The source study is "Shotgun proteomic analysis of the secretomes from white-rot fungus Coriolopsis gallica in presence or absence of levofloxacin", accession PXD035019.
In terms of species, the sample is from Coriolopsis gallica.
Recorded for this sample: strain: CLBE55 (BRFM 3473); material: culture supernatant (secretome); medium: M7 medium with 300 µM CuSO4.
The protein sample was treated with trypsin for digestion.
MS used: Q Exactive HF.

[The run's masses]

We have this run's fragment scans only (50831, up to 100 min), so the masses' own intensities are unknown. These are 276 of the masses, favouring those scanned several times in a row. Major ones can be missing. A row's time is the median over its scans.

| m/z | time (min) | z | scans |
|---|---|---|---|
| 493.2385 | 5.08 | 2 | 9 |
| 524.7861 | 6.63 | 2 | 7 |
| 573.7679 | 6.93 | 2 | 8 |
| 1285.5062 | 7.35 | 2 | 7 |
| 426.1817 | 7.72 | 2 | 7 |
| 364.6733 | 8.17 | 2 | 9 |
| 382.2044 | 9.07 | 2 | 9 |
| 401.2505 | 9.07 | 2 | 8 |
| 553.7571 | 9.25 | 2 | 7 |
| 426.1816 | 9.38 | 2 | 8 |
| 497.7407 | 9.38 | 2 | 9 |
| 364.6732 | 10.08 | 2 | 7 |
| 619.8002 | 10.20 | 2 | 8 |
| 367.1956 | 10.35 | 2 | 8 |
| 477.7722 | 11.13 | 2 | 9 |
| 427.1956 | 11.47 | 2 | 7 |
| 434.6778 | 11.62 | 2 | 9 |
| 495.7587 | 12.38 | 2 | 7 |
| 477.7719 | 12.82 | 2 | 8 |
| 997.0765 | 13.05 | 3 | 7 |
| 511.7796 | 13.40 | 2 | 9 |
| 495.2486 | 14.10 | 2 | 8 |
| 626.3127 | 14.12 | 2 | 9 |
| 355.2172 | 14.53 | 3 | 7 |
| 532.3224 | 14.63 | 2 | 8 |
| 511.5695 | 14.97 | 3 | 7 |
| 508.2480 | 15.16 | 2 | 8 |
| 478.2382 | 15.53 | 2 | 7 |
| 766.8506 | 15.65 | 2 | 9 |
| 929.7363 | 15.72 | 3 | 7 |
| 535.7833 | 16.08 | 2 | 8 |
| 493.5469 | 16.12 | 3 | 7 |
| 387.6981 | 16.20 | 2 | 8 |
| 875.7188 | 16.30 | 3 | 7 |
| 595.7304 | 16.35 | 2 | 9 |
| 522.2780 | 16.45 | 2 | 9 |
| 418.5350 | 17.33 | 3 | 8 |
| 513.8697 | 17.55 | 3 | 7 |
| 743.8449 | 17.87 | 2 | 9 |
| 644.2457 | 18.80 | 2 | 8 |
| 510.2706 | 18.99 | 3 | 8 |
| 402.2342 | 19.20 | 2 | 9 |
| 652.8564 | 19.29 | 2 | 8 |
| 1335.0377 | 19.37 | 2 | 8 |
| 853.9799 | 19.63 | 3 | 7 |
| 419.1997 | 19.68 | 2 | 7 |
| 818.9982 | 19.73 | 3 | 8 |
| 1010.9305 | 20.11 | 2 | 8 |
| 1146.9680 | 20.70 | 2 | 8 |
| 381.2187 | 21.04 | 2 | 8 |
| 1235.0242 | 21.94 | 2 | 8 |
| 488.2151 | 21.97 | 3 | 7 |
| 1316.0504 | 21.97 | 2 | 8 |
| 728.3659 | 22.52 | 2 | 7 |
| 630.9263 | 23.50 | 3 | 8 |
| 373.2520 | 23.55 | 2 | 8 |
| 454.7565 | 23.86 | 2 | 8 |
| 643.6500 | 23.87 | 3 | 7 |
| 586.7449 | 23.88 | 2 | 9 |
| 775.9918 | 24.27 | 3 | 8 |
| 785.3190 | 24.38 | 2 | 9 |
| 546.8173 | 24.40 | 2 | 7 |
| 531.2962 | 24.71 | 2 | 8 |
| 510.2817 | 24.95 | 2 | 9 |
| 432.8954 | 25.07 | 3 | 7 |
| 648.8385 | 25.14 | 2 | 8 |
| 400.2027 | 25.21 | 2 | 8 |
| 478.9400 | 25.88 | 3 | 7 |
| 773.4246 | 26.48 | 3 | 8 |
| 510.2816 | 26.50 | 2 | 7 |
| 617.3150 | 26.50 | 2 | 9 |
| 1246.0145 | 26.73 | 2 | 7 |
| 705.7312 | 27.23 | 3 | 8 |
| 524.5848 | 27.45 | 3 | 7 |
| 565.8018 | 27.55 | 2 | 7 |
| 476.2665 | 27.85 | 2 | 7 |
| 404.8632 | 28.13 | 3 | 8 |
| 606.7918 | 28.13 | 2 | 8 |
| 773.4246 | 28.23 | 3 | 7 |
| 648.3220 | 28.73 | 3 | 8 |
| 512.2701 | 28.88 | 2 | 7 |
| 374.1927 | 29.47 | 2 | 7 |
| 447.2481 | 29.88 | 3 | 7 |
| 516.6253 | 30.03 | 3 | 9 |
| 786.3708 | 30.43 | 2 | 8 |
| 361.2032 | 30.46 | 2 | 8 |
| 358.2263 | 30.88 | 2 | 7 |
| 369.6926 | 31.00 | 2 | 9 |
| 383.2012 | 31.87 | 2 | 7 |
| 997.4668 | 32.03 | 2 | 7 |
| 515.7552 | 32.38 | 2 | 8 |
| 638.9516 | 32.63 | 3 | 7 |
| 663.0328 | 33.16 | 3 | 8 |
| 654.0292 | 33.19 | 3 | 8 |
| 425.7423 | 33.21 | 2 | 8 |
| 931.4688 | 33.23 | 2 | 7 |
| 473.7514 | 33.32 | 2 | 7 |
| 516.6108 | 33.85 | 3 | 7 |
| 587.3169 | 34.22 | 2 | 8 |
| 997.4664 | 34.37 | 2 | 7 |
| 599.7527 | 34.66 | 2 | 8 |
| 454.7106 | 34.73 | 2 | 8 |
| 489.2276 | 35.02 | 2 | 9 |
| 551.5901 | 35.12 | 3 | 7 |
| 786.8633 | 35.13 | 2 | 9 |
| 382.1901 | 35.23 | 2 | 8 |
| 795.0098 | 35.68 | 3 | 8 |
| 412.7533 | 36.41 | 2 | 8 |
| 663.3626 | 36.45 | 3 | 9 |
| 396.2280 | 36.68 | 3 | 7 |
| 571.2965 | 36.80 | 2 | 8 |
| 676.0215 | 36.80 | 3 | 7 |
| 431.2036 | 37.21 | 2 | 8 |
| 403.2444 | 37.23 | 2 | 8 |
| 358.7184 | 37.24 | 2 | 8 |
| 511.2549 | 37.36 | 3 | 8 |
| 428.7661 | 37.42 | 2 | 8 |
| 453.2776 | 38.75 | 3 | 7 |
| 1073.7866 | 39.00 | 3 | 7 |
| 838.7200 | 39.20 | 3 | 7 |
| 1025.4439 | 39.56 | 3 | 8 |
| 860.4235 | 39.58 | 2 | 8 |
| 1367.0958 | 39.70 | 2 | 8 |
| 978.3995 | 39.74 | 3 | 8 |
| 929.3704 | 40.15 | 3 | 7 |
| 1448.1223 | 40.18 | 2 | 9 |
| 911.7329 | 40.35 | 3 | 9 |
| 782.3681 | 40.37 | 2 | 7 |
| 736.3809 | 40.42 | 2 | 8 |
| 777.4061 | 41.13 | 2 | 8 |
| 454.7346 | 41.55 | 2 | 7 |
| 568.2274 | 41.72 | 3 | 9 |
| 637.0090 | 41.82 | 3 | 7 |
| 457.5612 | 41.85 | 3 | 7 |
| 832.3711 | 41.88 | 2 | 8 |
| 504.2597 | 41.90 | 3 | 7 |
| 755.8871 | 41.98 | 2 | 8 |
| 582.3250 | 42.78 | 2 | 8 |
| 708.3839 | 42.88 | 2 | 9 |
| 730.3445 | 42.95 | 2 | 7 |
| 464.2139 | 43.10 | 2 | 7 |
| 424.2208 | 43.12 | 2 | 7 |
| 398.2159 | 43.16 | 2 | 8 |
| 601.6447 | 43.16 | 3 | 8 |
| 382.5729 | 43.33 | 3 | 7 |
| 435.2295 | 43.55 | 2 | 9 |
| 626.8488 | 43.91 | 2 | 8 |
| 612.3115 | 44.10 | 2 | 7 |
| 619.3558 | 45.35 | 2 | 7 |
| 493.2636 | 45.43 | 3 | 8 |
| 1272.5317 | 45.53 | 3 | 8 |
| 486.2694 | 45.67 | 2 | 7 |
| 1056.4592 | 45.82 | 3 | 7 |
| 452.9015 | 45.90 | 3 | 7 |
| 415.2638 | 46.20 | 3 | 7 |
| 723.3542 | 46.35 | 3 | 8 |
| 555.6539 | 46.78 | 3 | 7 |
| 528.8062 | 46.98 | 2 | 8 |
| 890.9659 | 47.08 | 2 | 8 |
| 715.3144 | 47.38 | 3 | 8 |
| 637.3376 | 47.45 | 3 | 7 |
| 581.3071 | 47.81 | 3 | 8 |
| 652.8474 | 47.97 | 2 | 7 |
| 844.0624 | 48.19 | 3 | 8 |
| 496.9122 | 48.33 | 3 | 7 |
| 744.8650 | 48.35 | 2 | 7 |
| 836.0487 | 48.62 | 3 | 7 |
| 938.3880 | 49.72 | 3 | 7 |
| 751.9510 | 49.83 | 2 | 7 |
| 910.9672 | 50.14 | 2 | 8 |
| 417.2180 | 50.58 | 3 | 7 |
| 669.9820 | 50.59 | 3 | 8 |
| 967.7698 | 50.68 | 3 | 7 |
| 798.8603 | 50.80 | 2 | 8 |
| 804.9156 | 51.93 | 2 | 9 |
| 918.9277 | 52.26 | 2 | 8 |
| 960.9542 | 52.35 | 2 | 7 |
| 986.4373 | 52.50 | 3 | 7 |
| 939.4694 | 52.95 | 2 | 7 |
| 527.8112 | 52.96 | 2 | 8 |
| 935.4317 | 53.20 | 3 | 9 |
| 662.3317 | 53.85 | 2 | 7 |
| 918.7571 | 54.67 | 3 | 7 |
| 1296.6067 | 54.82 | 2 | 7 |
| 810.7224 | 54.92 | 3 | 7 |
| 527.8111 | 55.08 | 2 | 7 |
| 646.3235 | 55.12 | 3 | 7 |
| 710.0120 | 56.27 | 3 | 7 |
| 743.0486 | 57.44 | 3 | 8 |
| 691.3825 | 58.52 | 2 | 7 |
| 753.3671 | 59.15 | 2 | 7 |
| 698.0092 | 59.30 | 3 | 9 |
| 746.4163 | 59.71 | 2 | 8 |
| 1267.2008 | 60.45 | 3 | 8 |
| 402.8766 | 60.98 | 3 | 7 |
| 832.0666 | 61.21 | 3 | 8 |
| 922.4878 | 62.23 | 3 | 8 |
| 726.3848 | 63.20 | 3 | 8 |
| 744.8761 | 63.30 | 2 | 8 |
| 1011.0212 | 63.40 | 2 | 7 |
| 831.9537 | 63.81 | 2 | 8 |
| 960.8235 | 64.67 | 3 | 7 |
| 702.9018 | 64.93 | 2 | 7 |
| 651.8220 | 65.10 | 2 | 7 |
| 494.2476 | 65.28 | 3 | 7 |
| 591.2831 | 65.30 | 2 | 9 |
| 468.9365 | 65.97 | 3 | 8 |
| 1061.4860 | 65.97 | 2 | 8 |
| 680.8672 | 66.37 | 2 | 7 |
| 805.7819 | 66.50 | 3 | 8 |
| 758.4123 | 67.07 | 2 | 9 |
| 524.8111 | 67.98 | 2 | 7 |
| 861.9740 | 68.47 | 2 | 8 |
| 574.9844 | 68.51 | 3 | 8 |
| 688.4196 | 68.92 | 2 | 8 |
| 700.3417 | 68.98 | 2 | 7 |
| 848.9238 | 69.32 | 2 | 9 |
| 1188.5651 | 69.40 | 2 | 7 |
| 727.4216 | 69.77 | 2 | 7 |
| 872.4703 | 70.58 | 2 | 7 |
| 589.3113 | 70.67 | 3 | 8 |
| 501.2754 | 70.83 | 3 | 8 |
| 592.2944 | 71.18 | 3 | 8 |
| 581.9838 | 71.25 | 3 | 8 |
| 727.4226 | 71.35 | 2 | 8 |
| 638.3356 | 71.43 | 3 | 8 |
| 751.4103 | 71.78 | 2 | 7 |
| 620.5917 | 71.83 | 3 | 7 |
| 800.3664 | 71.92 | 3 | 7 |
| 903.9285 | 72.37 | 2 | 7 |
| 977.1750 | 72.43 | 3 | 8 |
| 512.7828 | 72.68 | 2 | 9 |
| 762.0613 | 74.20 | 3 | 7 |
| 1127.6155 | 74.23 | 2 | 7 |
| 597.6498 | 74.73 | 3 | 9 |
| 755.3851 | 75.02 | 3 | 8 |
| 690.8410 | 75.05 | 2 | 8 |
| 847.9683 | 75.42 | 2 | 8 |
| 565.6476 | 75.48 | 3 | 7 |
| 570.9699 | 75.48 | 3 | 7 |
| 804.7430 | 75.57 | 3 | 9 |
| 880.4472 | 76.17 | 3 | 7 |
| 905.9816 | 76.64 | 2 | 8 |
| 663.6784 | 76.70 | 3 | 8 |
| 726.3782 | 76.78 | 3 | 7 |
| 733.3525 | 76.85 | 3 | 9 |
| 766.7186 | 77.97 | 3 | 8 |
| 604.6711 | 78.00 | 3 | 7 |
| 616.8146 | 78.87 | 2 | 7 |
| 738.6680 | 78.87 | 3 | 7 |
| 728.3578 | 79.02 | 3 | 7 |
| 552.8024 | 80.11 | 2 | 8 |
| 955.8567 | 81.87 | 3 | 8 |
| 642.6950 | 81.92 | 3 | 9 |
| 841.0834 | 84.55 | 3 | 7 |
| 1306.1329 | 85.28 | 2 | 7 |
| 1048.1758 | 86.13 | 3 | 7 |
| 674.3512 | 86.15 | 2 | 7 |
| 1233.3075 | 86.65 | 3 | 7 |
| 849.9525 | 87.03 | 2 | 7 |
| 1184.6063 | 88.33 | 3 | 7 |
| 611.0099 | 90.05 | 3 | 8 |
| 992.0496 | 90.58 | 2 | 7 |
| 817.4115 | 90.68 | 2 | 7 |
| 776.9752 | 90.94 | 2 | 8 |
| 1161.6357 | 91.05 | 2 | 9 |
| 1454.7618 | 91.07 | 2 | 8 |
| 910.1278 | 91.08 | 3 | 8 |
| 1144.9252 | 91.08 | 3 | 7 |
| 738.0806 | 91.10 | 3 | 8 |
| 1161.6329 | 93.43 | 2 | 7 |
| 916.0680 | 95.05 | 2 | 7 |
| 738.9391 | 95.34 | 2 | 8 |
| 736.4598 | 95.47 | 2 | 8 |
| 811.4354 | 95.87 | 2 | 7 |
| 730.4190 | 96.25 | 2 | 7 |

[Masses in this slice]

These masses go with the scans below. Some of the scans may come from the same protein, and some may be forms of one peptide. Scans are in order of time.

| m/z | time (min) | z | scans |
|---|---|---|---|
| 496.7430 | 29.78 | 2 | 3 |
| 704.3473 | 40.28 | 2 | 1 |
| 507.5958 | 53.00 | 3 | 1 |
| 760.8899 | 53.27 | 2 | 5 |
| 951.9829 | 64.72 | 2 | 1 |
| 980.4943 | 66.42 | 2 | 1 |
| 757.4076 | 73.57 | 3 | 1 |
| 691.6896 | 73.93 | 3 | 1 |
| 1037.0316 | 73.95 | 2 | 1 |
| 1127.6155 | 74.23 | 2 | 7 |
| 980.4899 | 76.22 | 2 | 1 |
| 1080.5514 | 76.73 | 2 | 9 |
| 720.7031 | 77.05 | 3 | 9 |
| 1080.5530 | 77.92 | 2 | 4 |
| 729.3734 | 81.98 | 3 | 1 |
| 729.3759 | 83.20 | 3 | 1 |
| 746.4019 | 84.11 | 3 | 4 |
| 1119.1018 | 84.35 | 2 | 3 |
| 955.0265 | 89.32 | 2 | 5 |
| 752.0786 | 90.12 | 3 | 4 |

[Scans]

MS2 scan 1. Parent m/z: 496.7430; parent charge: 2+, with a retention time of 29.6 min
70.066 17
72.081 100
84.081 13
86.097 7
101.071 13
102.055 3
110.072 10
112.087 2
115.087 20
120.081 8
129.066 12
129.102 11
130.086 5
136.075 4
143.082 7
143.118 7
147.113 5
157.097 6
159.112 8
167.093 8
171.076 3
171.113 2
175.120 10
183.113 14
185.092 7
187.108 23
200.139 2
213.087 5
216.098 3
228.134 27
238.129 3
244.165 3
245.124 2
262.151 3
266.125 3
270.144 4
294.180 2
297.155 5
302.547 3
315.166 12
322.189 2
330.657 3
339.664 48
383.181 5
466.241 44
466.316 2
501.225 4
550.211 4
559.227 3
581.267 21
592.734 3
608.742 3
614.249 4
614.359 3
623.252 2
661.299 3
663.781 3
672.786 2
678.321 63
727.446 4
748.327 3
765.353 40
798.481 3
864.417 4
Match: GAVSPDGFSR (confident, 99%)
Protein: laccase (lcc1, A0A1X9J0N4, Coriolopsis gallica)
Ion assignments:
ion	m/z
Imm-P	70.07
Imm-V	72.08
a2+	101.07
Imm-R-NH3	112.09
Imm-F	120.08
b2+	129.07
int. AV-CO	143.12
int. SP-CO	157.10
int. VS-CO	159.11
int. AV	171.11
y1+	175.12
int. SP	185.09
int. VS	187.11
a3+	200.14
int. PD	213.09
b3+	228.13
y2-NH3+	245.12
y2+	262.15
b4-H2O+	297.16
b4+	315.17
y6-H2O++	330.66
y6++	339.66
y7++	383.18
y4+	466.24
y5+	581.27
y6-NH3+	661.30
y6+	678.32
y7-NH3+	748.33
y7+	765.35
y8+	864.42

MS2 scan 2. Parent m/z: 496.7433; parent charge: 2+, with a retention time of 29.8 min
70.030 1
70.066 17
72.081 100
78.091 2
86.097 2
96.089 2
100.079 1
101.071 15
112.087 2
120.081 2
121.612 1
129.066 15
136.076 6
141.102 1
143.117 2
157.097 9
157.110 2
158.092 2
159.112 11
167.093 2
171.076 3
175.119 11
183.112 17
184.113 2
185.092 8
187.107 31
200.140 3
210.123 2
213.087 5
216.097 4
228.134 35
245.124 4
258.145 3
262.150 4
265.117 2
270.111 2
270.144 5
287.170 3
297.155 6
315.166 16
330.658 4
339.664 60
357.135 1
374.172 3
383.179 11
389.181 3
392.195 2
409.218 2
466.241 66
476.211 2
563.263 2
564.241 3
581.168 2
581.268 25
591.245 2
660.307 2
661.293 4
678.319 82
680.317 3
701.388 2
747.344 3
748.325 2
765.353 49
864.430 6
Same precursor as scan 1 and at about the same time. Recurring here: that scan's y1+, y2+, y4+, y5+, y6+, y6++, y7+ and y7++.
Match: GAVSPDGFSR (confident, 99%)
Protein: laccase (lcc1, A0A1X9J0N4, Coriolopsis gallica)
Ion assignments:
ion	m/z
Imm-P	70.07
Imm-V	72.08
a2+	101.07
Imm-R-NH3	112.09
Imm-F	120.08
b2+	129.07
int. SP-CO	157.10
y1-H2O+	157.11
y1-NH3+	158.09
int. VS-CO	159.11
y1+	175.12
int. SP	185.09
int. VS	187.11
a3+	200.14
b3-H2O+	210.12
int. PD	213.09
b3+	228.13
y2-NH3+	245.12
int. AVS	258.15
y2+	262.15
int. PDG	270.11
a4+	287.17
b4-H2O+	297.16
b4+	315.17
y6-H2O++	330.66
y6++	339.66
int. SPDG	357.14
y7-H2O++	374.17
y7++	383.18
y3-NH3+	392.20
y3+	409.22
y4+	466.24
y5-H2O+	563.26
y5-NH3+	564.24
y5+	581.27
y6-H2O+	660.31
y6-NH3+	661.29
y6+	678.32
y7-H2O+	747.34
y7-NH3+	748.33
y7+	765.35

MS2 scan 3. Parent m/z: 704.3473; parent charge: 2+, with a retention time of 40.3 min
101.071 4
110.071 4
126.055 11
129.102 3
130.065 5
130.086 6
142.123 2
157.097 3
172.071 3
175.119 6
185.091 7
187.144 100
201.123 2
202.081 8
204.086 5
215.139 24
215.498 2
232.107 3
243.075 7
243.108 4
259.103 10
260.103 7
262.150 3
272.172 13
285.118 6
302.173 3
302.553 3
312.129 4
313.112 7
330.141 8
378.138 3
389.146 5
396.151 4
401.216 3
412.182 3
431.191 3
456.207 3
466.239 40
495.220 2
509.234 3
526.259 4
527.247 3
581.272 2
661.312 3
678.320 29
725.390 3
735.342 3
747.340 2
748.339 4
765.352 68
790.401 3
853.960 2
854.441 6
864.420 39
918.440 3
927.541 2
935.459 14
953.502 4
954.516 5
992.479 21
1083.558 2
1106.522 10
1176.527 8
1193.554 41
Against scan 2, the neutral mass is about 415.21 Da heavier. The peaks in common include scan 2's y1+, y2+, y4+, y5+, y6+ and y7+.
Match: TISNGAVSPDGFSR (confident, 99%)
Protein: laccase (lcc1, A0A1X9J0N4, Coriolopsis gallica)
Ion assignments:
ion	m/z
int. SP-CO	157.10
int. NG	172.07
y1+	175.12
int. SP	185.09
a2+	187.14
int. IS	201.12
int. SN	202.08
b2+	215.14
int. NGA	243.11
int. SNG	259.10
y2+	262.15
b3+	302.17
int. SNGA	330.14
b5-NH3+	456.21
y4+	466.24
b6-H2O+	526.26
b6-NH3+	527.25
y5+	581.27
y6+	678.32
y7-H2O+	747.34
y7+	765.35
y8+	864.42
y9+	935.46
y10+	992.48
y11+	1106.52
y12-NH3+	1176.53
y12+	1193.55

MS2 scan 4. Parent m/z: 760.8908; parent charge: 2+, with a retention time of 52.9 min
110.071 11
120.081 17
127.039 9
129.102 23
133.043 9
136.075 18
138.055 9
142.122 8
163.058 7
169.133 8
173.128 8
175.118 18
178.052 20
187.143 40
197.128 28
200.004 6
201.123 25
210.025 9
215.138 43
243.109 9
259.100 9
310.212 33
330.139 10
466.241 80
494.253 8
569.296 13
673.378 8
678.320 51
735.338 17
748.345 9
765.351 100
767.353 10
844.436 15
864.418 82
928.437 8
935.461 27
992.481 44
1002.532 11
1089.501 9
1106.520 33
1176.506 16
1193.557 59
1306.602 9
Against scan 3, the neutral mass is about 113.09 Da heavier. Recurring here: that scan's y4+, y6+, y7+, y8+, y9+, y10+, y11+ and y12+.
Match: LTISNGAVSPDGFSR (confident, 99%)
Protein: laccase (lcc1, A0A1X9J0N4, Coriolopsis gallica)
Ion assignments:
ion	m/z
Imm-F	120.08
int. IS-CO	173.13
y1+	175.12
a2+	187.14
b2-H2O+	197.13
int. IS	201.12
b2+	215.14
int. NGA	243.11
int. SNG	259.10
b3-H2O+	310.21
int. SNGA	330.14
y4+	466.24
b6-NH3+	569.30
y6+	678.32
y7+	765.35
y8+	864.42
y9+	935.46
y10+	992.48
y11-NH3+	1089.50
y11+	1106.52
y12+	1193.56

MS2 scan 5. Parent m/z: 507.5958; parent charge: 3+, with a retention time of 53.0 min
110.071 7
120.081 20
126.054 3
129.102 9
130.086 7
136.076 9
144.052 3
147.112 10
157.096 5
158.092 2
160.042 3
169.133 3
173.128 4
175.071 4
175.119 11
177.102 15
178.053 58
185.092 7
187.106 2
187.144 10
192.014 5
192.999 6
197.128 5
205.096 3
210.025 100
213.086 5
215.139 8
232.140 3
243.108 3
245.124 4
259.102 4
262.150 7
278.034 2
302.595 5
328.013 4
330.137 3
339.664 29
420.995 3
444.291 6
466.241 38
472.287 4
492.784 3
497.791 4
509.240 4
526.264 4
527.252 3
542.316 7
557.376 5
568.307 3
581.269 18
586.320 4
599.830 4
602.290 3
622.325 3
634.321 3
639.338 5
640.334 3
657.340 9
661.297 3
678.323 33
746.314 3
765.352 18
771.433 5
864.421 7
Same neutral mass as scan 4, in a different charge state and at about the same time. The peaks in common include that scan's b2+, y1+, y4+, y6+, y7+ and y8+.
Match: LTISNGAVSPDGFSR (confident, 99%)
Protein: laccase (lcc1, A0A1X9J0N4, Coriolopsis gallica)
Ion assignments:
ion	m/z
Imm-F	120.08
y1-NH3+	158.09
y1+	175.12
a2+	187.14
b2-H2O+	197.13
b2+	215.14
int. NGA	243.11
y2-NH3+	245.12
int. SNG	259.10
y2+	262.15
int. SNGA	330.14
y6++	339.66
y4+	466.24
b6-H2O+	568.31
y5+	581.27
b6+	586.32
b7-NH3+	640.33
y6-NH3+	661.30
y6+	678.32
y7+	765.35
y8+	864.42

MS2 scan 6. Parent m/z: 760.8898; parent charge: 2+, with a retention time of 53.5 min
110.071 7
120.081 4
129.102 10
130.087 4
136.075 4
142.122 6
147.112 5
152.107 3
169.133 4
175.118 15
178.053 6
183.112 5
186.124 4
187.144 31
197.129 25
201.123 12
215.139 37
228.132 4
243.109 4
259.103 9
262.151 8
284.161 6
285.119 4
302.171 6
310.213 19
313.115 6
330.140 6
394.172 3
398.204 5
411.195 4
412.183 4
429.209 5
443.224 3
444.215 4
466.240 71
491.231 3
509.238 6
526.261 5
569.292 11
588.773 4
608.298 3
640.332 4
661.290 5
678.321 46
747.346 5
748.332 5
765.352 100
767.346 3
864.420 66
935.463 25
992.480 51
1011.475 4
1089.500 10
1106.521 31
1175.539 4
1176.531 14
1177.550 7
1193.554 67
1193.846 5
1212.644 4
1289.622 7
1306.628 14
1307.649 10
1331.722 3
The same neutral mass as scan 5, in a different charge state and at about the same time. Shared peaks include that scan's b2+, y1+, y2+, y4+, y6+, y7+ and y8+.
Match: LTISNGAVSPDGFSR (confident, 99%)
Protein: laccase (lcc1, A0A1X9J0N4, Coriolopsis gallica)
Ion assignments:
ion	m/z
Imm-F	120.08
y1+	175.12
int. IS-H2O	183.11
a2+	187.14
b2-H2O+	197.13
int. IS	201.12
b2+	215.14
int. GAV	228.13
int. NGA	243.11
int. SNG	259.10
y2+	262.15
int. VSP	284.16
int. TIS	302.17
b3-H2O+	310.21
int. SNGA	330.14
y4+	466.24
b6-NH3+	569.29
y12-NH3++	588.77
b7-NH3+	640.33
y6-NH3+	661.29
y6+	678.32
y7-H2O+	747.35
y7-NH3+	748.33
y7+	765.35
y8+	864.42
y9+	935.46
y10+	992.48
y11-NH3+	1089.50
y11+	1106.52
y12-H2O+	1175.54
y12-NH3+	1176.53
y12-NH3+ M+1	1177.55
y12+	1193.55
y13-NH3+	1289.62
y13+	1306.63
y13+ M+1	1307.65

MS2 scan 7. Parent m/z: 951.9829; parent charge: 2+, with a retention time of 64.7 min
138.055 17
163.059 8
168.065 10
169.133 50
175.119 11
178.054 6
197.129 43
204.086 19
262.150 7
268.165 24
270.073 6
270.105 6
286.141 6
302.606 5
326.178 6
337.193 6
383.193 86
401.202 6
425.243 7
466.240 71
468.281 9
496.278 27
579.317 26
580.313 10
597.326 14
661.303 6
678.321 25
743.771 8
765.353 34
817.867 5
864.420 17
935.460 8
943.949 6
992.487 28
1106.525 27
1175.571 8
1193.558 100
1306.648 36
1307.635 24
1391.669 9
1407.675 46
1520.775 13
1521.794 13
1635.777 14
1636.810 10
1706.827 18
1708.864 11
Against scan 4, the neutral mass is about 382.18 Da heavier. Recurring here: that scan's y4+, y6+, y7+, y8+, y9+, y10+, y11+ and y12+. Shifted by that mass: that scan's b2+ to 597.33 (b6+ here).
Match: PVADLTISNGAVSPDGFSR (confident, 99%)
Protein: laccase (lcc1, A0A1X9J0N4, Coriolopsis gallica)
Ion assignments:
ion	m/z
a2+	169.13
y1+	175.12
b2+	197.13
y2+	262.15
b3+	268.17
int. PDG	270.11
int. VAD	286.14
b4+	383.19
int. ADLT	401.20
y4+	466.24
a5+	468.28
b5+	496.28
b6-H2O+	579.32
b6-H2O+ M+1	580.31
b6+	597.33
y6-NH3+	661.30
y6+	678.32
y7+	765.35
y8+	864.42
y9+	935.46
y10+	992.49
y11+	1106.53
y12+	1193.56
y13+	1306.65
y13+ M+1	1307.64
y14+	1407.68
y15+	1520.78
y15+ M+1	1521.79
y16+	1635.78
y17+	1706.83

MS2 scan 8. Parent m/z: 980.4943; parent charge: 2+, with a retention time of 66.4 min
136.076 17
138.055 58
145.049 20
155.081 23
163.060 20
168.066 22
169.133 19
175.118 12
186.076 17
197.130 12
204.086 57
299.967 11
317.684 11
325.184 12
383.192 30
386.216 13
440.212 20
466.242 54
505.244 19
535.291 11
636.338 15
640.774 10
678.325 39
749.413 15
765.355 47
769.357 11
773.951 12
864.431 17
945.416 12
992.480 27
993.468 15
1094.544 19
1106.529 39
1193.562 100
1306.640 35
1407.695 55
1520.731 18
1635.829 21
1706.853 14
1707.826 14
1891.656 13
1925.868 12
Compared with scan 7, this peptide measures about 57.02 Da heavier. The peaks in common include that scan's y7+, y8+, y10+, y11+, y12+, y13+, y14+ and y17+. Shifted by that mass: scan 7's b3+ to 325.18 (b4+ here), b4+ to 440.21 (b5+ here).
Match: GPVADLTISNGAVSPDGFSR (confident, 99%)
Protein: laccase (lcc1, A0A1X9J0N4, Coriolopsis gallica)
Ion assignments:
ion	m/z
b2+	155.08
int. PV-CO	169.13
y1+	175.12
int. PV	197.13
b4+	325.18
int. PVAD	383.19
b5+	440.21
y4+	466.24
b6-H2O+	535.29
b7-H2O+	636.34
y6+	678.33
b8-H2O+	749.41
y7+	765.36
y8+	864.43
y10+	992.48
y10+ M+1	993.47
y11+	1106.53
y12+	1193.56
y13+	1306.64
y14+	1407.70
y16+	1635.83
y17+	1706.85

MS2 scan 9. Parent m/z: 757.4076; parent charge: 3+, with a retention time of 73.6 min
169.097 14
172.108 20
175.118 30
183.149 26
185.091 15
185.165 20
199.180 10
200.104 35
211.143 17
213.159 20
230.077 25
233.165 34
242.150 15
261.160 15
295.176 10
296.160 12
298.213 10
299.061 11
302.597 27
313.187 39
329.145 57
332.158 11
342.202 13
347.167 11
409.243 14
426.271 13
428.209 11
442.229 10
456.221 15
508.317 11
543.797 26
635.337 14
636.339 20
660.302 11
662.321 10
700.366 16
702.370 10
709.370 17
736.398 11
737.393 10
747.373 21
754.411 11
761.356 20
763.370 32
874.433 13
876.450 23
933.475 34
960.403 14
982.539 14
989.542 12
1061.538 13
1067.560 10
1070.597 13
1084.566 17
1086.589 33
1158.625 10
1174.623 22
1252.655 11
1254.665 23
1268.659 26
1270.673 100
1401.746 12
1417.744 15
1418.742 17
Match: no confident match

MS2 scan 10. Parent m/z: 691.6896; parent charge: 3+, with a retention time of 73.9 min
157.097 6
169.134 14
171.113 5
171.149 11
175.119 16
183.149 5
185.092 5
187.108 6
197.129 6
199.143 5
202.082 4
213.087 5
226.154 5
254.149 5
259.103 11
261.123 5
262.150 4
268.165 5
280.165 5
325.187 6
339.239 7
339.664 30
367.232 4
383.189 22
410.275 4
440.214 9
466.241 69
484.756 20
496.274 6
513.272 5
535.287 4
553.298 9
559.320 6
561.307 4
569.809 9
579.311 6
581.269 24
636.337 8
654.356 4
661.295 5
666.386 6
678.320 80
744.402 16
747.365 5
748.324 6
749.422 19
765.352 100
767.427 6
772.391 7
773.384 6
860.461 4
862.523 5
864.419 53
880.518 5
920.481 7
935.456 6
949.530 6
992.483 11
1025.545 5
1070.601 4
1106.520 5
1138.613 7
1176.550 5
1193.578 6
Against scan 8, the neutral mass is about 113.07 Da heavier. Shared peaks include that scan's y1+, y4+, y6+, y7+, y8+, y10+ and y11+. Shifted by that mass: that scan's b5+ to 553.30 (b6+ here).
Match: IGPVADLTISNGAVSPDGFSR (confident, 99%)
Protein: laccase (lcc1, A0A1X9J0N4, Coriolopsis gallica)
Ion assignments:
ion	m/z
int. SP-CO	157.10
int. PV-CO	169.13
b2+	171.11
y1+	175.12
int. SP	185.09
int. VS	187.11
int. PV	197.13
int. SN	202.08
int. PD	213.09
int. GPV	254.15
int. SNG	259.10
y2+	262.15
b3+	268.17
int. GPVA	325.19
a4+	339.24
y6++	339.66
b4+	367.23
int. PVAD	383.19
y4+	466.24
int. PVADL	496.27
b6-H2O+	535.29
b6+	553.30
y5+	581.27
y6-NH3+	661.30
b7+	666.39
y6+	678.32
y7-NH3+	748.32
b8-H2O+	749.42
y7+	765.35
b8+	767.43
y8+	864.42
b9+	880.52
y9+	935.46
b10-H2O+	949.53
y10+	992.48
y11+	1106.52
b12+	1138.61

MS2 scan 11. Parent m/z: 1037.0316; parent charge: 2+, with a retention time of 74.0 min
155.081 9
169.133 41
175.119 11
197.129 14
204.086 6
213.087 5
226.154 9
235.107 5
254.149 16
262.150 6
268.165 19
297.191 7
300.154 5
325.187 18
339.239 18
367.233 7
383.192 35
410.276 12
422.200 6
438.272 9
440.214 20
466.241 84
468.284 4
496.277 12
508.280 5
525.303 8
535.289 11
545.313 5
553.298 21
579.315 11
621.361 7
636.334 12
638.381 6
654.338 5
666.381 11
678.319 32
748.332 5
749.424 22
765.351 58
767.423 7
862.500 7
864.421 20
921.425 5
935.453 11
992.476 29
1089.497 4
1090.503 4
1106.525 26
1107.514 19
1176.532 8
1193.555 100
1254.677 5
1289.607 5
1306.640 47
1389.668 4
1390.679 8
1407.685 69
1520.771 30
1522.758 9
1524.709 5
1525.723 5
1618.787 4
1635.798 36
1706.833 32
The same neutral mass as scan 10, at another charge and at about the same time. Recurring here: that scan's y2+, y4+, y6+, y7+, y8+, y9+, y10+ and y11+.
Match: IGPVADLTISNGAVSPDGFSR (confident, 99%)
Protein: laccase (lcc1, A0A1X9J0N4, Coriolopsis gallica)
Ion assignments:
ion	m/z
int. GP	155.08
int. PV-CO	169.13
y1+	175.12
int. PV	197.13
int. PD	213.09
int. FS	235.11
int. GPV	254.15
y2+	262.15
b3+	268.17
int. ADL	300.15
int. GPVA	325.19
a4+	339.24
b4+	367.23
int. PVAD	383.19
a5+	410.28
b5+	438.27
y4+	466.24
int. PVADL	496.28
a6+	525.30
b6-H2O+	535.29
b6+	553.30
a7+	638.38
b7+	666.38
y6+	678.32
y7-NH3+	748.33
b8-H2O+	749.42
y7+	765.35
b8+	767.42
b9-H2O+	862.50
y8+	864.42
y9+	935.45
y10+	992.48
y11-NH3+	1089.50
y11-NH3+ M+1	1090.50
y11+	1106.53
y11+ M+1	1107.51
y12-NH3+	1176.53
y12+	1193.56
y13-NH3+	1289.61
y13+	1306.64
y14-H2O+	1389.67
y14+	1407.69
y15+	1520.77
y16+	1635.80
y17+	1706.83

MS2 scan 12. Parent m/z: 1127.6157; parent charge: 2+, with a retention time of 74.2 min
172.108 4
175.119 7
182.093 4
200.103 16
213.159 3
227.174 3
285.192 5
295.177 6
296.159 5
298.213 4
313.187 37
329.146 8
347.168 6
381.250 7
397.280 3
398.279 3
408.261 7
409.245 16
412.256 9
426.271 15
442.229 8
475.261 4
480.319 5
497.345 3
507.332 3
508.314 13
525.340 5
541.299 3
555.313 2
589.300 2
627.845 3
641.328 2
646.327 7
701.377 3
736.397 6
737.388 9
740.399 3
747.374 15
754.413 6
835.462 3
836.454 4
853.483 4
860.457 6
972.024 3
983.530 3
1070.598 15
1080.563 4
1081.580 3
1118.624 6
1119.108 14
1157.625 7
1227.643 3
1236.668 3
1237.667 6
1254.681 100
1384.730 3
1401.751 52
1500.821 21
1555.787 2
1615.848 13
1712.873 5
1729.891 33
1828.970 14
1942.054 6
Match: QAILVNDVFPSPLITGNKGDR (confident, 99%)
Protein: laccase (lcc1, A0A1X9J0N4, Coriolopsis gallica)
Ion assignments:
ion	m/z
a2+	172.11
y1+	175.12
b2-H2O+	182.09
b2+	200.10
int. LV	213.16
int. IL	227.17
a3+	285.19
b3-H2O+	295.18
b3-NH3+	296.16
int. AIL	298.21
b3+	313.19
int. VND	329.15
y3+	347.17
int. AILV	397.28
a4+	398.28
b4-H2O+	408.26
b4-NH3+	409.25
b4+	426.27
int. LVND	442.23
y4+	475.26
a5+	497.35
b5-H2O+	507.33
b5-NH3+	508.31
b5+	525.34
y5+	589.30
y12++	627.85
y6+	646.33
y13++	701.38
b7-H2O+	736.40
b7-NH3+	737.39
y7+	747.37
b7+	754.41
b8-H2O+	835.46
b8-NH3+	836.45
b8+	853.48
y8+	860.46
b9-NH3+	983.53
y10+	1070.60
b10-NH3+	1080.56
b10-NH3+ M+1	1081.58
p-NH3++	1119.11
y11+	1157.63
y12-H2O+	1236.67
y12-NH3+	1237.67
y12+	1254.68
y13-NH3+	1384.73
y13+	1401.75
y14+	1500.82
y15+	1615.85
y16-NH3+	1712.87
y16+	1729.89
y17+	1828.97
y18+	1942.05

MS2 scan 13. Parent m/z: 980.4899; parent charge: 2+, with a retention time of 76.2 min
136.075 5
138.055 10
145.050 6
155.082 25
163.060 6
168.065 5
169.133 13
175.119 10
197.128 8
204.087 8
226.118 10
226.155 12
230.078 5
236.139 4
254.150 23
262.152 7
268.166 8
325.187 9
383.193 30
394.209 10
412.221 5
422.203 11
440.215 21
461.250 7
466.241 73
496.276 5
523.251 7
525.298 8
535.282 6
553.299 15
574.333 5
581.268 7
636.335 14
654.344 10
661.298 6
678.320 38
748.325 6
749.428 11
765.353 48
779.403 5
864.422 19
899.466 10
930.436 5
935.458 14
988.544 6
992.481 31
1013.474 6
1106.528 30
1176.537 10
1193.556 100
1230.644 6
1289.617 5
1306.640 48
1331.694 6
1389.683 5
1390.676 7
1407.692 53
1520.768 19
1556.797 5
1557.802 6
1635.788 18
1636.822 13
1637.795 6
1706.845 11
Same precursor as scan 8, but 10 min later. Recurring here: that scan's y7+, y8+, y10+, y11+, y12+, y13+, y14+ and y17+.
Match: GPVADLTISNGAVSPDGFSR (confident, 99%)
Protein: laccase (lcc1, A0A1X9J0N4, Coriolopsis gallica)
Ion assignments:
ion	m/z
b2+	155.08
int. PV-CO	169.13
y1+	175.12
int. PV	197.13
a3+	226.16
b3-H2O+	236.14
b3+	254.15
y2+	262.15
int. PVA	268.17
b4+	325.19
int. PVAD	383.19
a5+	412.22
b5-H2O+	422.20
b5+	440.22
y4+	466.24
int. PVADL	496.28
a6+	525.30
b6-H2O+	535.28
b6+	553.30
y5+	581.27
b7-H2O+	636.34
b7+	654.34
y6-NH3+	661.30
y6+	678.32
y7-NH3+	748.33
y7+	765.35
y8+	864.42
y9+	935.46
y10+	992.48
y11+	1106.53
y12-NH3+	1176.54
y12+	1193.56
y13-NH3+	1289.62
y13+	1306.64
y14-H2O+	1389.68
y14-H2O+ M+1	1390.68
y14+	1407.69
y15+	1520.77
y16+	1635.79
y17+	1706.85

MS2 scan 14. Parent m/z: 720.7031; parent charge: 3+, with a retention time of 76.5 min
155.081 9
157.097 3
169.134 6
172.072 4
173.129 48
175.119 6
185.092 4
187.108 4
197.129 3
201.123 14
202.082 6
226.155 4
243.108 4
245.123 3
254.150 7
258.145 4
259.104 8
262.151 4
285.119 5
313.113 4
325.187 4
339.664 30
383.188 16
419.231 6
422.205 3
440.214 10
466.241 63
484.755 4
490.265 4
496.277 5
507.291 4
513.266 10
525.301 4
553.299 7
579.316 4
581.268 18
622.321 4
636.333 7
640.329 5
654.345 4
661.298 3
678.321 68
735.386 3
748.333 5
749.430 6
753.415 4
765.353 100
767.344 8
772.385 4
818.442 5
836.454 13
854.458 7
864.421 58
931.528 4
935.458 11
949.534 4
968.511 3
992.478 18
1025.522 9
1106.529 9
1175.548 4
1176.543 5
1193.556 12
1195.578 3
Match: no confident match

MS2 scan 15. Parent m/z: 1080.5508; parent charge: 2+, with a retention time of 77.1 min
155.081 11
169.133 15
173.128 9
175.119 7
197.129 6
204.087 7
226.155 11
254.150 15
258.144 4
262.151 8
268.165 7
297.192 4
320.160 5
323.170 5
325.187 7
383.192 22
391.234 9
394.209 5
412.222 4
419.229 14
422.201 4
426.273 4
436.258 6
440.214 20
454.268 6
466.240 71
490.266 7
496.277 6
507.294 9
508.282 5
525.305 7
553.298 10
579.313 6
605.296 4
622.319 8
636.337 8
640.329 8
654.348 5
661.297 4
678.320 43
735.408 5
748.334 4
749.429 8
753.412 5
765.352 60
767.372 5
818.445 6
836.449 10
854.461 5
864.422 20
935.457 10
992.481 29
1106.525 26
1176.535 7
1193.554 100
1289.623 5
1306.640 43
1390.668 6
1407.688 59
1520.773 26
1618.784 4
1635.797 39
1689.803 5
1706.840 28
Relative to scan 11, the neutral mass is about 87.04 Da heavier. Shared peaks include that scan's y10+, y11+, y12+, y13+, y14+, y15+, y16+ and y17+. Moved by the same mass: scan 11's b4+ to 454.27 (b5+ here), b5+ to 525.31 (b6+ here), b6+ to 640.33 (b7+ here), b7+ to 753.41 (b8+ here), b8+ to 854.46 (b9+ here).
Match: AIGP(ox)VADLTISNGAVSPDGFSR (leaning, 65%)
Protein: laccase (lcc1, A0A1X9J0N4, Coriolopsis gallica), if the peptide is right
Ion assignments:
ion	m/z
y1+	175.12
int. AVS	258.14
y2+	262.15
a5+	426.27
b5-H2O+	436.26
b5+	454.27
y4+	466.24
b6-H2O+	507.29
b6+	525.31
b7-H2O+	622.32
b7+	640.33
y6-NH3+	661.30
y6+	678.32
b8-H2O+	735.41
b8+	753.41
y7+	765.35
b9-H2O+	836.45
b9+	854.46
y8+	864.42
y9+	935.46
y10+	992.48
y11+	1106.53
y12-NH3+	1176.54
y12+	1193.55
y13-NH3+	1289.62
y13+	1306.64
y14-NH3+	1390.67
y14+	1407.69
y15+	1520.77
y16-NH3+	1618.78
y16+	1635.80
y17-NH3+	1689.80
y17+	1706.84

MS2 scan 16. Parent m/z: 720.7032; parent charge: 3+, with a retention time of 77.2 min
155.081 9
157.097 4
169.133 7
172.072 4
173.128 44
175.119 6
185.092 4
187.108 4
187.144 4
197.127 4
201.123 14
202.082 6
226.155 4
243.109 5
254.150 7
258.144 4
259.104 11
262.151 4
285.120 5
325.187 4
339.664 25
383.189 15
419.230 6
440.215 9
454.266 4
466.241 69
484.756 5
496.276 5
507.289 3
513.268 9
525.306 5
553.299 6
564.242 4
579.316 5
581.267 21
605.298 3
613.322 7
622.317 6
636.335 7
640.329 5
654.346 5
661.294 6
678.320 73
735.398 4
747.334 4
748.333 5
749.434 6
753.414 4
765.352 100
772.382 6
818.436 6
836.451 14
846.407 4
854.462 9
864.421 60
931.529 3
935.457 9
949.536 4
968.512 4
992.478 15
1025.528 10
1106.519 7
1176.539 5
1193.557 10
Match: no confident match

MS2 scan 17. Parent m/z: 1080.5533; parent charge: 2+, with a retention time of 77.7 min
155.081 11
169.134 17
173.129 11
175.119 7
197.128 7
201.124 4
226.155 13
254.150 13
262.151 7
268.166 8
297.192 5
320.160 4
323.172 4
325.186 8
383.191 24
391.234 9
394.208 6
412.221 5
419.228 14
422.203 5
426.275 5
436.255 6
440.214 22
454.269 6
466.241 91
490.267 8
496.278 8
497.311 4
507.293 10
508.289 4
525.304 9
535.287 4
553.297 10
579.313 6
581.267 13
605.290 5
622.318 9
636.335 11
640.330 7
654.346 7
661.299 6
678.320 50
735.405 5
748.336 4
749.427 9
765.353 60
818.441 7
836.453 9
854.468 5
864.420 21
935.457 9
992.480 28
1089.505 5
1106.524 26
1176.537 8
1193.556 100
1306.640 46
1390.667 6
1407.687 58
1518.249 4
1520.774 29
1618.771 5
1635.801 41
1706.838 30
Relative to scan 11, this peptide measures about 87.04 Da heavier. The peaks in common include scan 11's y10+, y11+, y12+, y13+, y14+, y15+, y16+ and y17+. Shifted by that mass: that scan's b4+ to 454.27 (b5+ here), b5+ to 525.30 (b6+ here), b6+ to 640.33 (b7+ here), b8+ to 854.47 (b9+ here).
Match: AIGP(ox)VADLTISNGAVSPDGFSR (tentative, 60%)
Protein: laccase (lcc1, A0A1X9J0N4, Coriolopsis gallica), if the peptide is right
Ion assignments:
ion	m/z
int. IS-CO	173.13
y1+	175.12
int. IS	201.12
y2+	262.15
a5+	426.28
b5-H2O+	436.26
b5+	454.27
y4+	466.24
a6+	497.31
b6-H2O+	507.29
b6-H2O+ M+1	508.29
b6+	525.30
y5+	581.27
b7-H2O+	622.32
b7+	640.33
y6-NH3+	661.30
y6+	678.32
b8-H2O+	735.41
y7+	765.35
b9-H2O+	836.45
b9+	854.47
y8+	864.42
y9+	935.46
y10+	992.48
y11-NH3+	1089.51
y11+	1106.52
y12-NH3+	1176.54
y12+	1193.56
y13+	1306.64
y14-NH3+	1390.67
y14+	1407.69
y15+	1520.77
y16-NH3+	1618.77
y16+	1635.80
y17+	1706.84

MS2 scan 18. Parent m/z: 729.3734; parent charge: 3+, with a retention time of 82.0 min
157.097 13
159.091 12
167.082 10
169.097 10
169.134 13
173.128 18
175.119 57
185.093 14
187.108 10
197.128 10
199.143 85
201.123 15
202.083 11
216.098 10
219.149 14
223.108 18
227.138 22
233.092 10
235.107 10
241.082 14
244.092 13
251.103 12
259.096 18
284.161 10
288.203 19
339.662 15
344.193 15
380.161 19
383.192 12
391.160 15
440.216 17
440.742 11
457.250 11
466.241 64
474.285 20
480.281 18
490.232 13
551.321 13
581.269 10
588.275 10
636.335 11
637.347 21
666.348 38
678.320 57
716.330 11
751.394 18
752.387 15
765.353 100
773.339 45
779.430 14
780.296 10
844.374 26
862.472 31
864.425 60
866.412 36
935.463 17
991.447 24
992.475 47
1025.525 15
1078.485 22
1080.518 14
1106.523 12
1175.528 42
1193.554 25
Against scan 11, the neutral mass is about 113.05 Da heavier. Recurring here: that scan's y4+, y6+, y7+, y8+, y9+, y10+, y11+ and y12+. Moved by the same mass: that scan's b4+ to 480.28 (b5+ here), b5+ to 551.32 (b6+ here), b6+ to 666.35 (b7+ here), b7+ to 779.43 (b8+ here).
Match: (ac)-AIGPVADLTISNGAVSPDGFSR (confident, 99%)
Protein: laccase (lcc1, A0A1X9J0N4, Coriolopsis gallica)
Ion assignments:
ion	m/z
int. SP-CO	157.10
int. SP-H2O	167.08
int. VS-H2O	169.10
int. PV-CO	169.13
int. IS-CO	173.13
y1+	175.12
int. SP	185.09
int. VS	187.11
int. PV	197.13
a2+	199.14
int. IS	201.12
int. SN	202.08
b2+	227.14
int. FS	235.11
b3+	284.16
y6++	339.66
int. PVAD	383.19
y4+	466.24
b5+	480.28
b6+	551.32
y5+	581.27
y12-H2O++	588.28
b7+	666.35
y6+	678.32
y7+	765.35
b8+	779.43
b9-H2O+	862.47
y8+	864.43
y9+	935.46
y10+	992.48
y11+	1106.52
y12+	1193.55

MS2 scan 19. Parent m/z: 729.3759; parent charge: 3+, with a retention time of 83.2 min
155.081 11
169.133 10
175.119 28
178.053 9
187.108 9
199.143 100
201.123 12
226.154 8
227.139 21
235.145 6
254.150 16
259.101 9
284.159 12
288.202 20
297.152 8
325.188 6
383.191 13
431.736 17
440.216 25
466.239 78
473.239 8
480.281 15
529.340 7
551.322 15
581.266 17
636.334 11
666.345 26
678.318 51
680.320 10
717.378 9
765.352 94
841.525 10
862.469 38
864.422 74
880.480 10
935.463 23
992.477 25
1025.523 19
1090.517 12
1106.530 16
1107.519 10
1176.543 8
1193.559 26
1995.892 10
The same precursor as scan 18. Recurring here: that scan's y5+, y6+, y7+, y8+, y9+, y10+, y11+ and y12+.
Match: (ac)-AIGPVADLTISNGAVSPDGFSR (confident, 99%)
Protein: laccase (lcc1, A0A1X9J0N4, Coriolopsis gallica)
Ion assignments:
ion	m/z
int. GP	155.08
y1+	175.12
int. VS	187.11
a2+	199.14
int. IS	201.12
b2+	227.14
int. GPV	254.15
int. SNG	259.10
b3+	284.16
int. GPVA	325.19
int. PVAD	383.19
y4+	466.24
b5+	480.28
b6+	551.32
y5+	581.27
b7+	666.35
y6+	678.32
y7+	765.35
b9-H2O+	862.47
y8+	864.42
b9+	880.48
y9+	935.46
y10+	992.48
y11+	1106.53
y11+ M+1	1107.52
y12-NH3+	1176.54
y12+	1193.56

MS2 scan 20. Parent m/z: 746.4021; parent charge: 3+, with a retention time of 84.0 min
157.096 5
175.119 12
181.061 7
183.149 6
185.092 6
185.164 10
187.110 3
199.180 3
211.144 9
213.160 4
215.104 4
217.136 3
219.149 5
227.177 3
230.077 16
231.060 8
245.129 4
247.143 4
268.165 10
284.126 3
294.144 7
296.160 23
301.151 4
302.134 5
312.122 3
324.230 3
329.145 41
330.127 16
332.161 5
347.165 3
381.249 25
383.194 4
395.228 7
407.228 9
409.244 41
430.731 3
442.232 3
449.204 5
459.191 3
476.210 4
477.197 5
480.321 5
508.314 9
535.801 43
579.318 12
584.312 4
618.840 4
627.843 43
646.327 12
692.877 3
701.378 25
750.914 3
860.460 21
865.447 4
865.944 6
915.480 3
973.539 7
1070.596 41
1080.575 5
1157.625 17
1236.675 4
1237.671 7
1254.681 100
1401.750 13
Against scan 12, the neutral mass is about 17.03 Da lighter. The peaks in common include scan 12's y6+, y8+, y10+, y11+, y12+, y12++, y13+ and y13++. Moved by the same mass: scan 12's b3+ to 296.16, b4+ to 409.24, b5+ to 508.31.
Match: (pyro)-QAILVNDVFPSPLITGNKGDR (confident, 99%)
Protein: laccase (lcc1, A0A1X9J0N4, Coriolopsis gallica)
Ion assignments:
ion	m/z
int. PS-CO	157.10
y1+	175.12
int. PL-CO	183.15
int. PS	185.09
int. LV-CO	185.16
int. DV-CO	187.11
int. IL-CO	199.18
int. PL	211.14
int. LV	213.16
int. DV	215.10
int. FP-CO	217.14
int. VF-CO	219.15
int. IL	227.18
int. ND	230.08
int. FP	245.13
int. VF	247.14
a3+	268.17
b3+	296.16
int. KGD	301.15
int. PLI	324.23
int. VND	329.15
int. FPS	332.16
y3+	347.17
a4+	381.25
int. PSPL	395.23
b4+	409.24
y8++	430.73
int. LVND	442.23
int. NDVF	476.21
a5+	480.32
b5+	508.31
y10++	535.80
y11++	579.32
y12-H2O++	618.84
y12++	627.84
y6+	646.33
y13++	701.38
y14++	750.91
y8+	860.46
y16++	865.45
y16++ M+1	865.94
y9+	973.54
y10+	1070.60
b10+	1080.58
y11+	1157.63
y12-H2O+	1236.68
y12+	1254.68
y13+	1401.75

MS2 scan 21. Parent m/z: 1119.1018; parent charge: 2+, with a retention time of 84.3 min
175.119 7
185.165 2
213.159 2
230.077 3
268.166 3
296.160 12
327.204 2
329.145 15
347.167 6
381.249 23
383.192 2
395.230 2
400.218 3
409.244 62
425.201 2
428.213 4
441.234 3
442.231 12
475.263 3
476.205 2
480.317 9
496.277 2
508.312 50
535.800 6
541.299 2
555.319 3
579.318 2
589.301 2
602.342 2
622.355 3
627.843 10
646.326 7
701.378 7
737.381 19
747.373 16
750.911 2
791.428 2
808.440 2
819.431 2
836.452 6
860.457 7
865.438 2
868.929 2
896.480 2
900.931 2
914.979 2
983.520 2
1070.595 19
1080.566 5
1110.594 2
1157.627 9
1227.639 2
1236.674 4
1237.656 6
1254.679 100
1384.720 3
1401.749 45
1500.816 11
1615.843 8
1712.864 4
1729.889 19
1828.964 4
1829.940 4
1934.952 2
Same neutral mass as scan 20, at another charge and at about the same time. Recurring here: that scan's y10++, y11+, y11++, y12+, y12++, y13+, y13++ and y14++.
Match: (pyro)-QAILVNDVFPSPLITGNKGDR (confident, 99%)
Protein: laccase (lcc1, A0A1X9J0N4, Coriolopsis gallica)
Ion assignments:
ion	m/z
y1+	175.12
int. LV-CO	185.17
int. LV	213.16
int. ND	230.08
a3+	268.17
b3+	296.16
int. LVN	327.20
int. VND	329.15
y3+	347.17
a4+	381.25
int. PSPL	395.23
b4+	409.24
int. VNDV	428.21
int. LVND	442.23
y4+	475.26
a5+	480.32
b5+	508.31
y10++	535.80
y11++	579.32
y5+	589.30
b6+	622.36
y12++	627.84
y6+	646.33
y13++	701.38
b7+	737.38
y7+	747.37
y14++	750.91
b8-NH3+	819.43
b8+	836.45
y8+	860.46
y17++	914.98
b9+	983.52
y10+	1070.60
b10+	1080.57
p-NH3++	1110.59
y11+	1157.63
y12-H2O+	1236.67
y12-NH3+	1237.66
y12+	1254.68
y13-NH3+	1384.72
y13+	1401.75
y14+	1500.82
y15+	1615.84
y16-NH3+	1712.86
y16+	1729.89
y17+	1828.96
y17+ M+1	1829.94

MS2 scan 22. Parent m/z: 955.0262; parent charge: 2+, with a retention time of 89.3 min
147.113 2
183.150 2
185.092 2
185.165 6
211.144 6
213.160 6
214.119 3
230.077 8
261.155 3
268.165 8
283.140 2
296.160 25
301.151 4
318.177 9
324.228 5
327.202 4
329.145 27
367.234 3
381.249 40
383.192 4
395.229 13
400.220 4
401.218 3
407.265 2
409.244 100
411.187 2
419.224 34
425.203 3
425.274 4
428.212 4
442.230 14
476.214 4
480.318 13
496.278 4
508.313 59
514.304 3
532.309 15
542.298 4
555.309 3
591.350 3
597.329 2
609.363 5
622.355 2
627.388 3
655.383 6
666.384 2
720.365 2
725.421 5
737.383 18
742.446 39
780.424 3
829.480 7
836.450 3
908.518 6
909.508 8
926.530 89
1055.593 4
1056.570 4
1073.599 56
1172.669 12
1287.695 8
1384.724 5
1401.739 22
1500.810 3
Relative to scan 20, the neutral mass is about 328.15 Da lighter. Recurring here: scan 20's b3+, b4+ and b5+. Moved by the same mass: scan 20's y6+ to 318.18 (y3+ here), y8+ to 532.31 (y5+ here), y10+ to 742.45 (y7+ here), y11+ to 829.48 (y8+ here), y12+ to 926.53 (y9+ here).
Match: (pyro)-QAILVNDVFPSPLITGNK (confident, 99%)
Protein: laccase (lcc1, A0A1X9J0N4, Coriolopsis gallica)
Ion assignments:
ion	m/z
y1+	147.11
int. PL-CO	183.15
int. PS	185.09
int. LV-CO	185.17
int. PL	211.14
int. LV	213.16
int. VN	214.12
int. ND	230.08
y2+	261.16
a3+	268.17
b3+	296.16
y3-NH3+	301.15
y3+	318.18
int. PLI	324.23
int. LVN	327.20
int. VND	329.15
a4+	381.25
int. PSPL	395.23
y4-H2O+	401.22
b4+	409.24
y4+	419.22
int. PLIT	425.27
int. VNDV	428.21
int. LVND	442.23
int. NDVF	476.21
a5+	480.32
b5+	508.31
y5-H2O+	514.30
y5+	532.31
int. PSPLIT	609.36
b6+	622.36
y6-H2O+	627.39
y7-NH3+	725.42
b7+	737.38
y7+	742.45
y8+	829.48
b8+	836.45
y9-H2O+	908.52
y9-NH3+	909.51
y9+	926.53
y10-H2O+	1055.59
y10-NH3+	1056.57
y10+	1073.60
y11+	1172.67
y12+	1287.70
y13+	1401.74
y14+	1500.81

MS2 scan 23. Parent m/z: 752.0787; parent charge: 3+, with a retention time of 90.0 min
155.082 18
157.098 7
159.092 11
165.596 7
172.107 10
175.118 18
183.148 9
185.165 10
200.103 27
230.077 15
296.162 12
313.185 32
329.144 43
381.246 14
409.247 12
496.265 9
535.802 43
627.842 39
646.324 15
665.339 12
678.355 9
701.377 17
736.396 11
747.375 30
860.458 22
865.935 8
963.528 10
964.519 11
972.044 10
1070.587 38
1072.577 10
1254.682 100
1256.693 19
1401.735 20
Same neutral mass as scan 12, at another charge, but 16 min later. The peaks in common include scan 12's y6+, y7+, y8+, y10+, y12+, y12++, y13+ and y13++.
Match: QAILVNDVFPSPLITGNKGDR (fairly confident, 90%)
Protein: laccase (lcc1, A0A1X9J0N4, Coriolopsis gallica)
Ion assignments:
ion	m/z
a2+	172.11
y1+	175.12
b2+	200.10
int. ND	230.08
b3-NH3+	296.16
b3+	313.19
int. VND	329.14
b4-NH3+	409.25
y10++	535.80
y12++	627.84
y6+	646.32
y13++	701.38
b7-H2O+	736.40
y7+	747.38
y8+	860.46
y10+	1070.59
y12+	1254.68
y13+	1401.74

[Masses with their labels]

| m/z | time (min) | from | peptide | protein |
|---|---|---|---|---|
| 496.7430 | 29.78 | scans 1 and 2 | GAVSPDGFSR | lcc1 |
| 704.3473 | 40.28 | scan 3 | TISNGAVSPDGFSR | lcc1 |
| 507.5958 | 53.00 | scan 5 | LTISNGAVSPDGFSR | lcc1 |
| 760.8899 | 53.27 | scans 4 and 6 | LTISNGAVSPDGFSR | lcc1 |
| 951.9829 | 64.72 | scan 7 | PVADLTISNGAVSPDGFSR | lcc1 |
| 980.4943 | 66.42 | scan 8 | GPVADLTISNGAVSPDGFSR | lcc1 |
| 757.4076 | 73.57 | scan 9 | unlabelled | - |
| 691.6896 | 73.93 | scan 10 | IGPVADLTISNGAVSPDGFSR | lcc1 |
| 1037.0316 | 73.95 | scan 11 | IGPVADLTISNGAVSPDGFSR | lcc1 |
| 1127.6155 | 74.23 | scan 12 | QAILVNDVFPSPLITGNKGDR | lcc1 |
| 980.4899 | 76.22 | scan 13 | GPVADLTISNGAVSPDGFSR | lcc1 |
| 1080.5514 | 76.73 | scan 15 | AIGP(ox)VADLTISNGAVSPDGFSR (uncertain) | lcc1, if the peptide is right |
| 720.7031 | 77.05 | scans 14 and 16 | unlabelled | - |
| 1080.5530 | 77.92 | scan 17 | AIGP(ox)VADLTISNGAVSPDGFSR (uncertain) | lcc1, if the peptide is right |
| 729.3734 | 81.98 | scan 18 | (ac)-AIGPVADLTISNGAVSPDGFSR | lcc1 |
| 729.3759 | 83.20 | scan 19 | (ac)-AIGPVADLTISNGAVSPDGFSR | lcc1 |
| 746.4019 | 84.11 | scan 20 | (pyro)-QAILVNDVFPSPLITGNKGDR | lcc1 |
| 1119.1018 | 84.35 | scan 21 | (pyro)-QAILVNDVFPSPLITGNKGDR | lcc1 |
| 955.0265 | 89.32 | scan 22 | (pyro)-QAILVNDVFPSPLITGNK | lcc1 |
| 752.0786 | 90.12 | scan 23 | QAILVNDVFPSPLITGNKGDR | lcc1 |

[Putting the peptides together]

- Scans 1, 2, 3, 4, 5, 6, 7, 8, 10, 11, 12, 13, 18, 19, 20, 21, 22 and 23: 9 peptides of laccase (lcc1, A0A1X9J0N4, Coriolopsis gallica). These scans cover residues 22-64 of its 517 residues. Scans 15 and 17 may belong here too.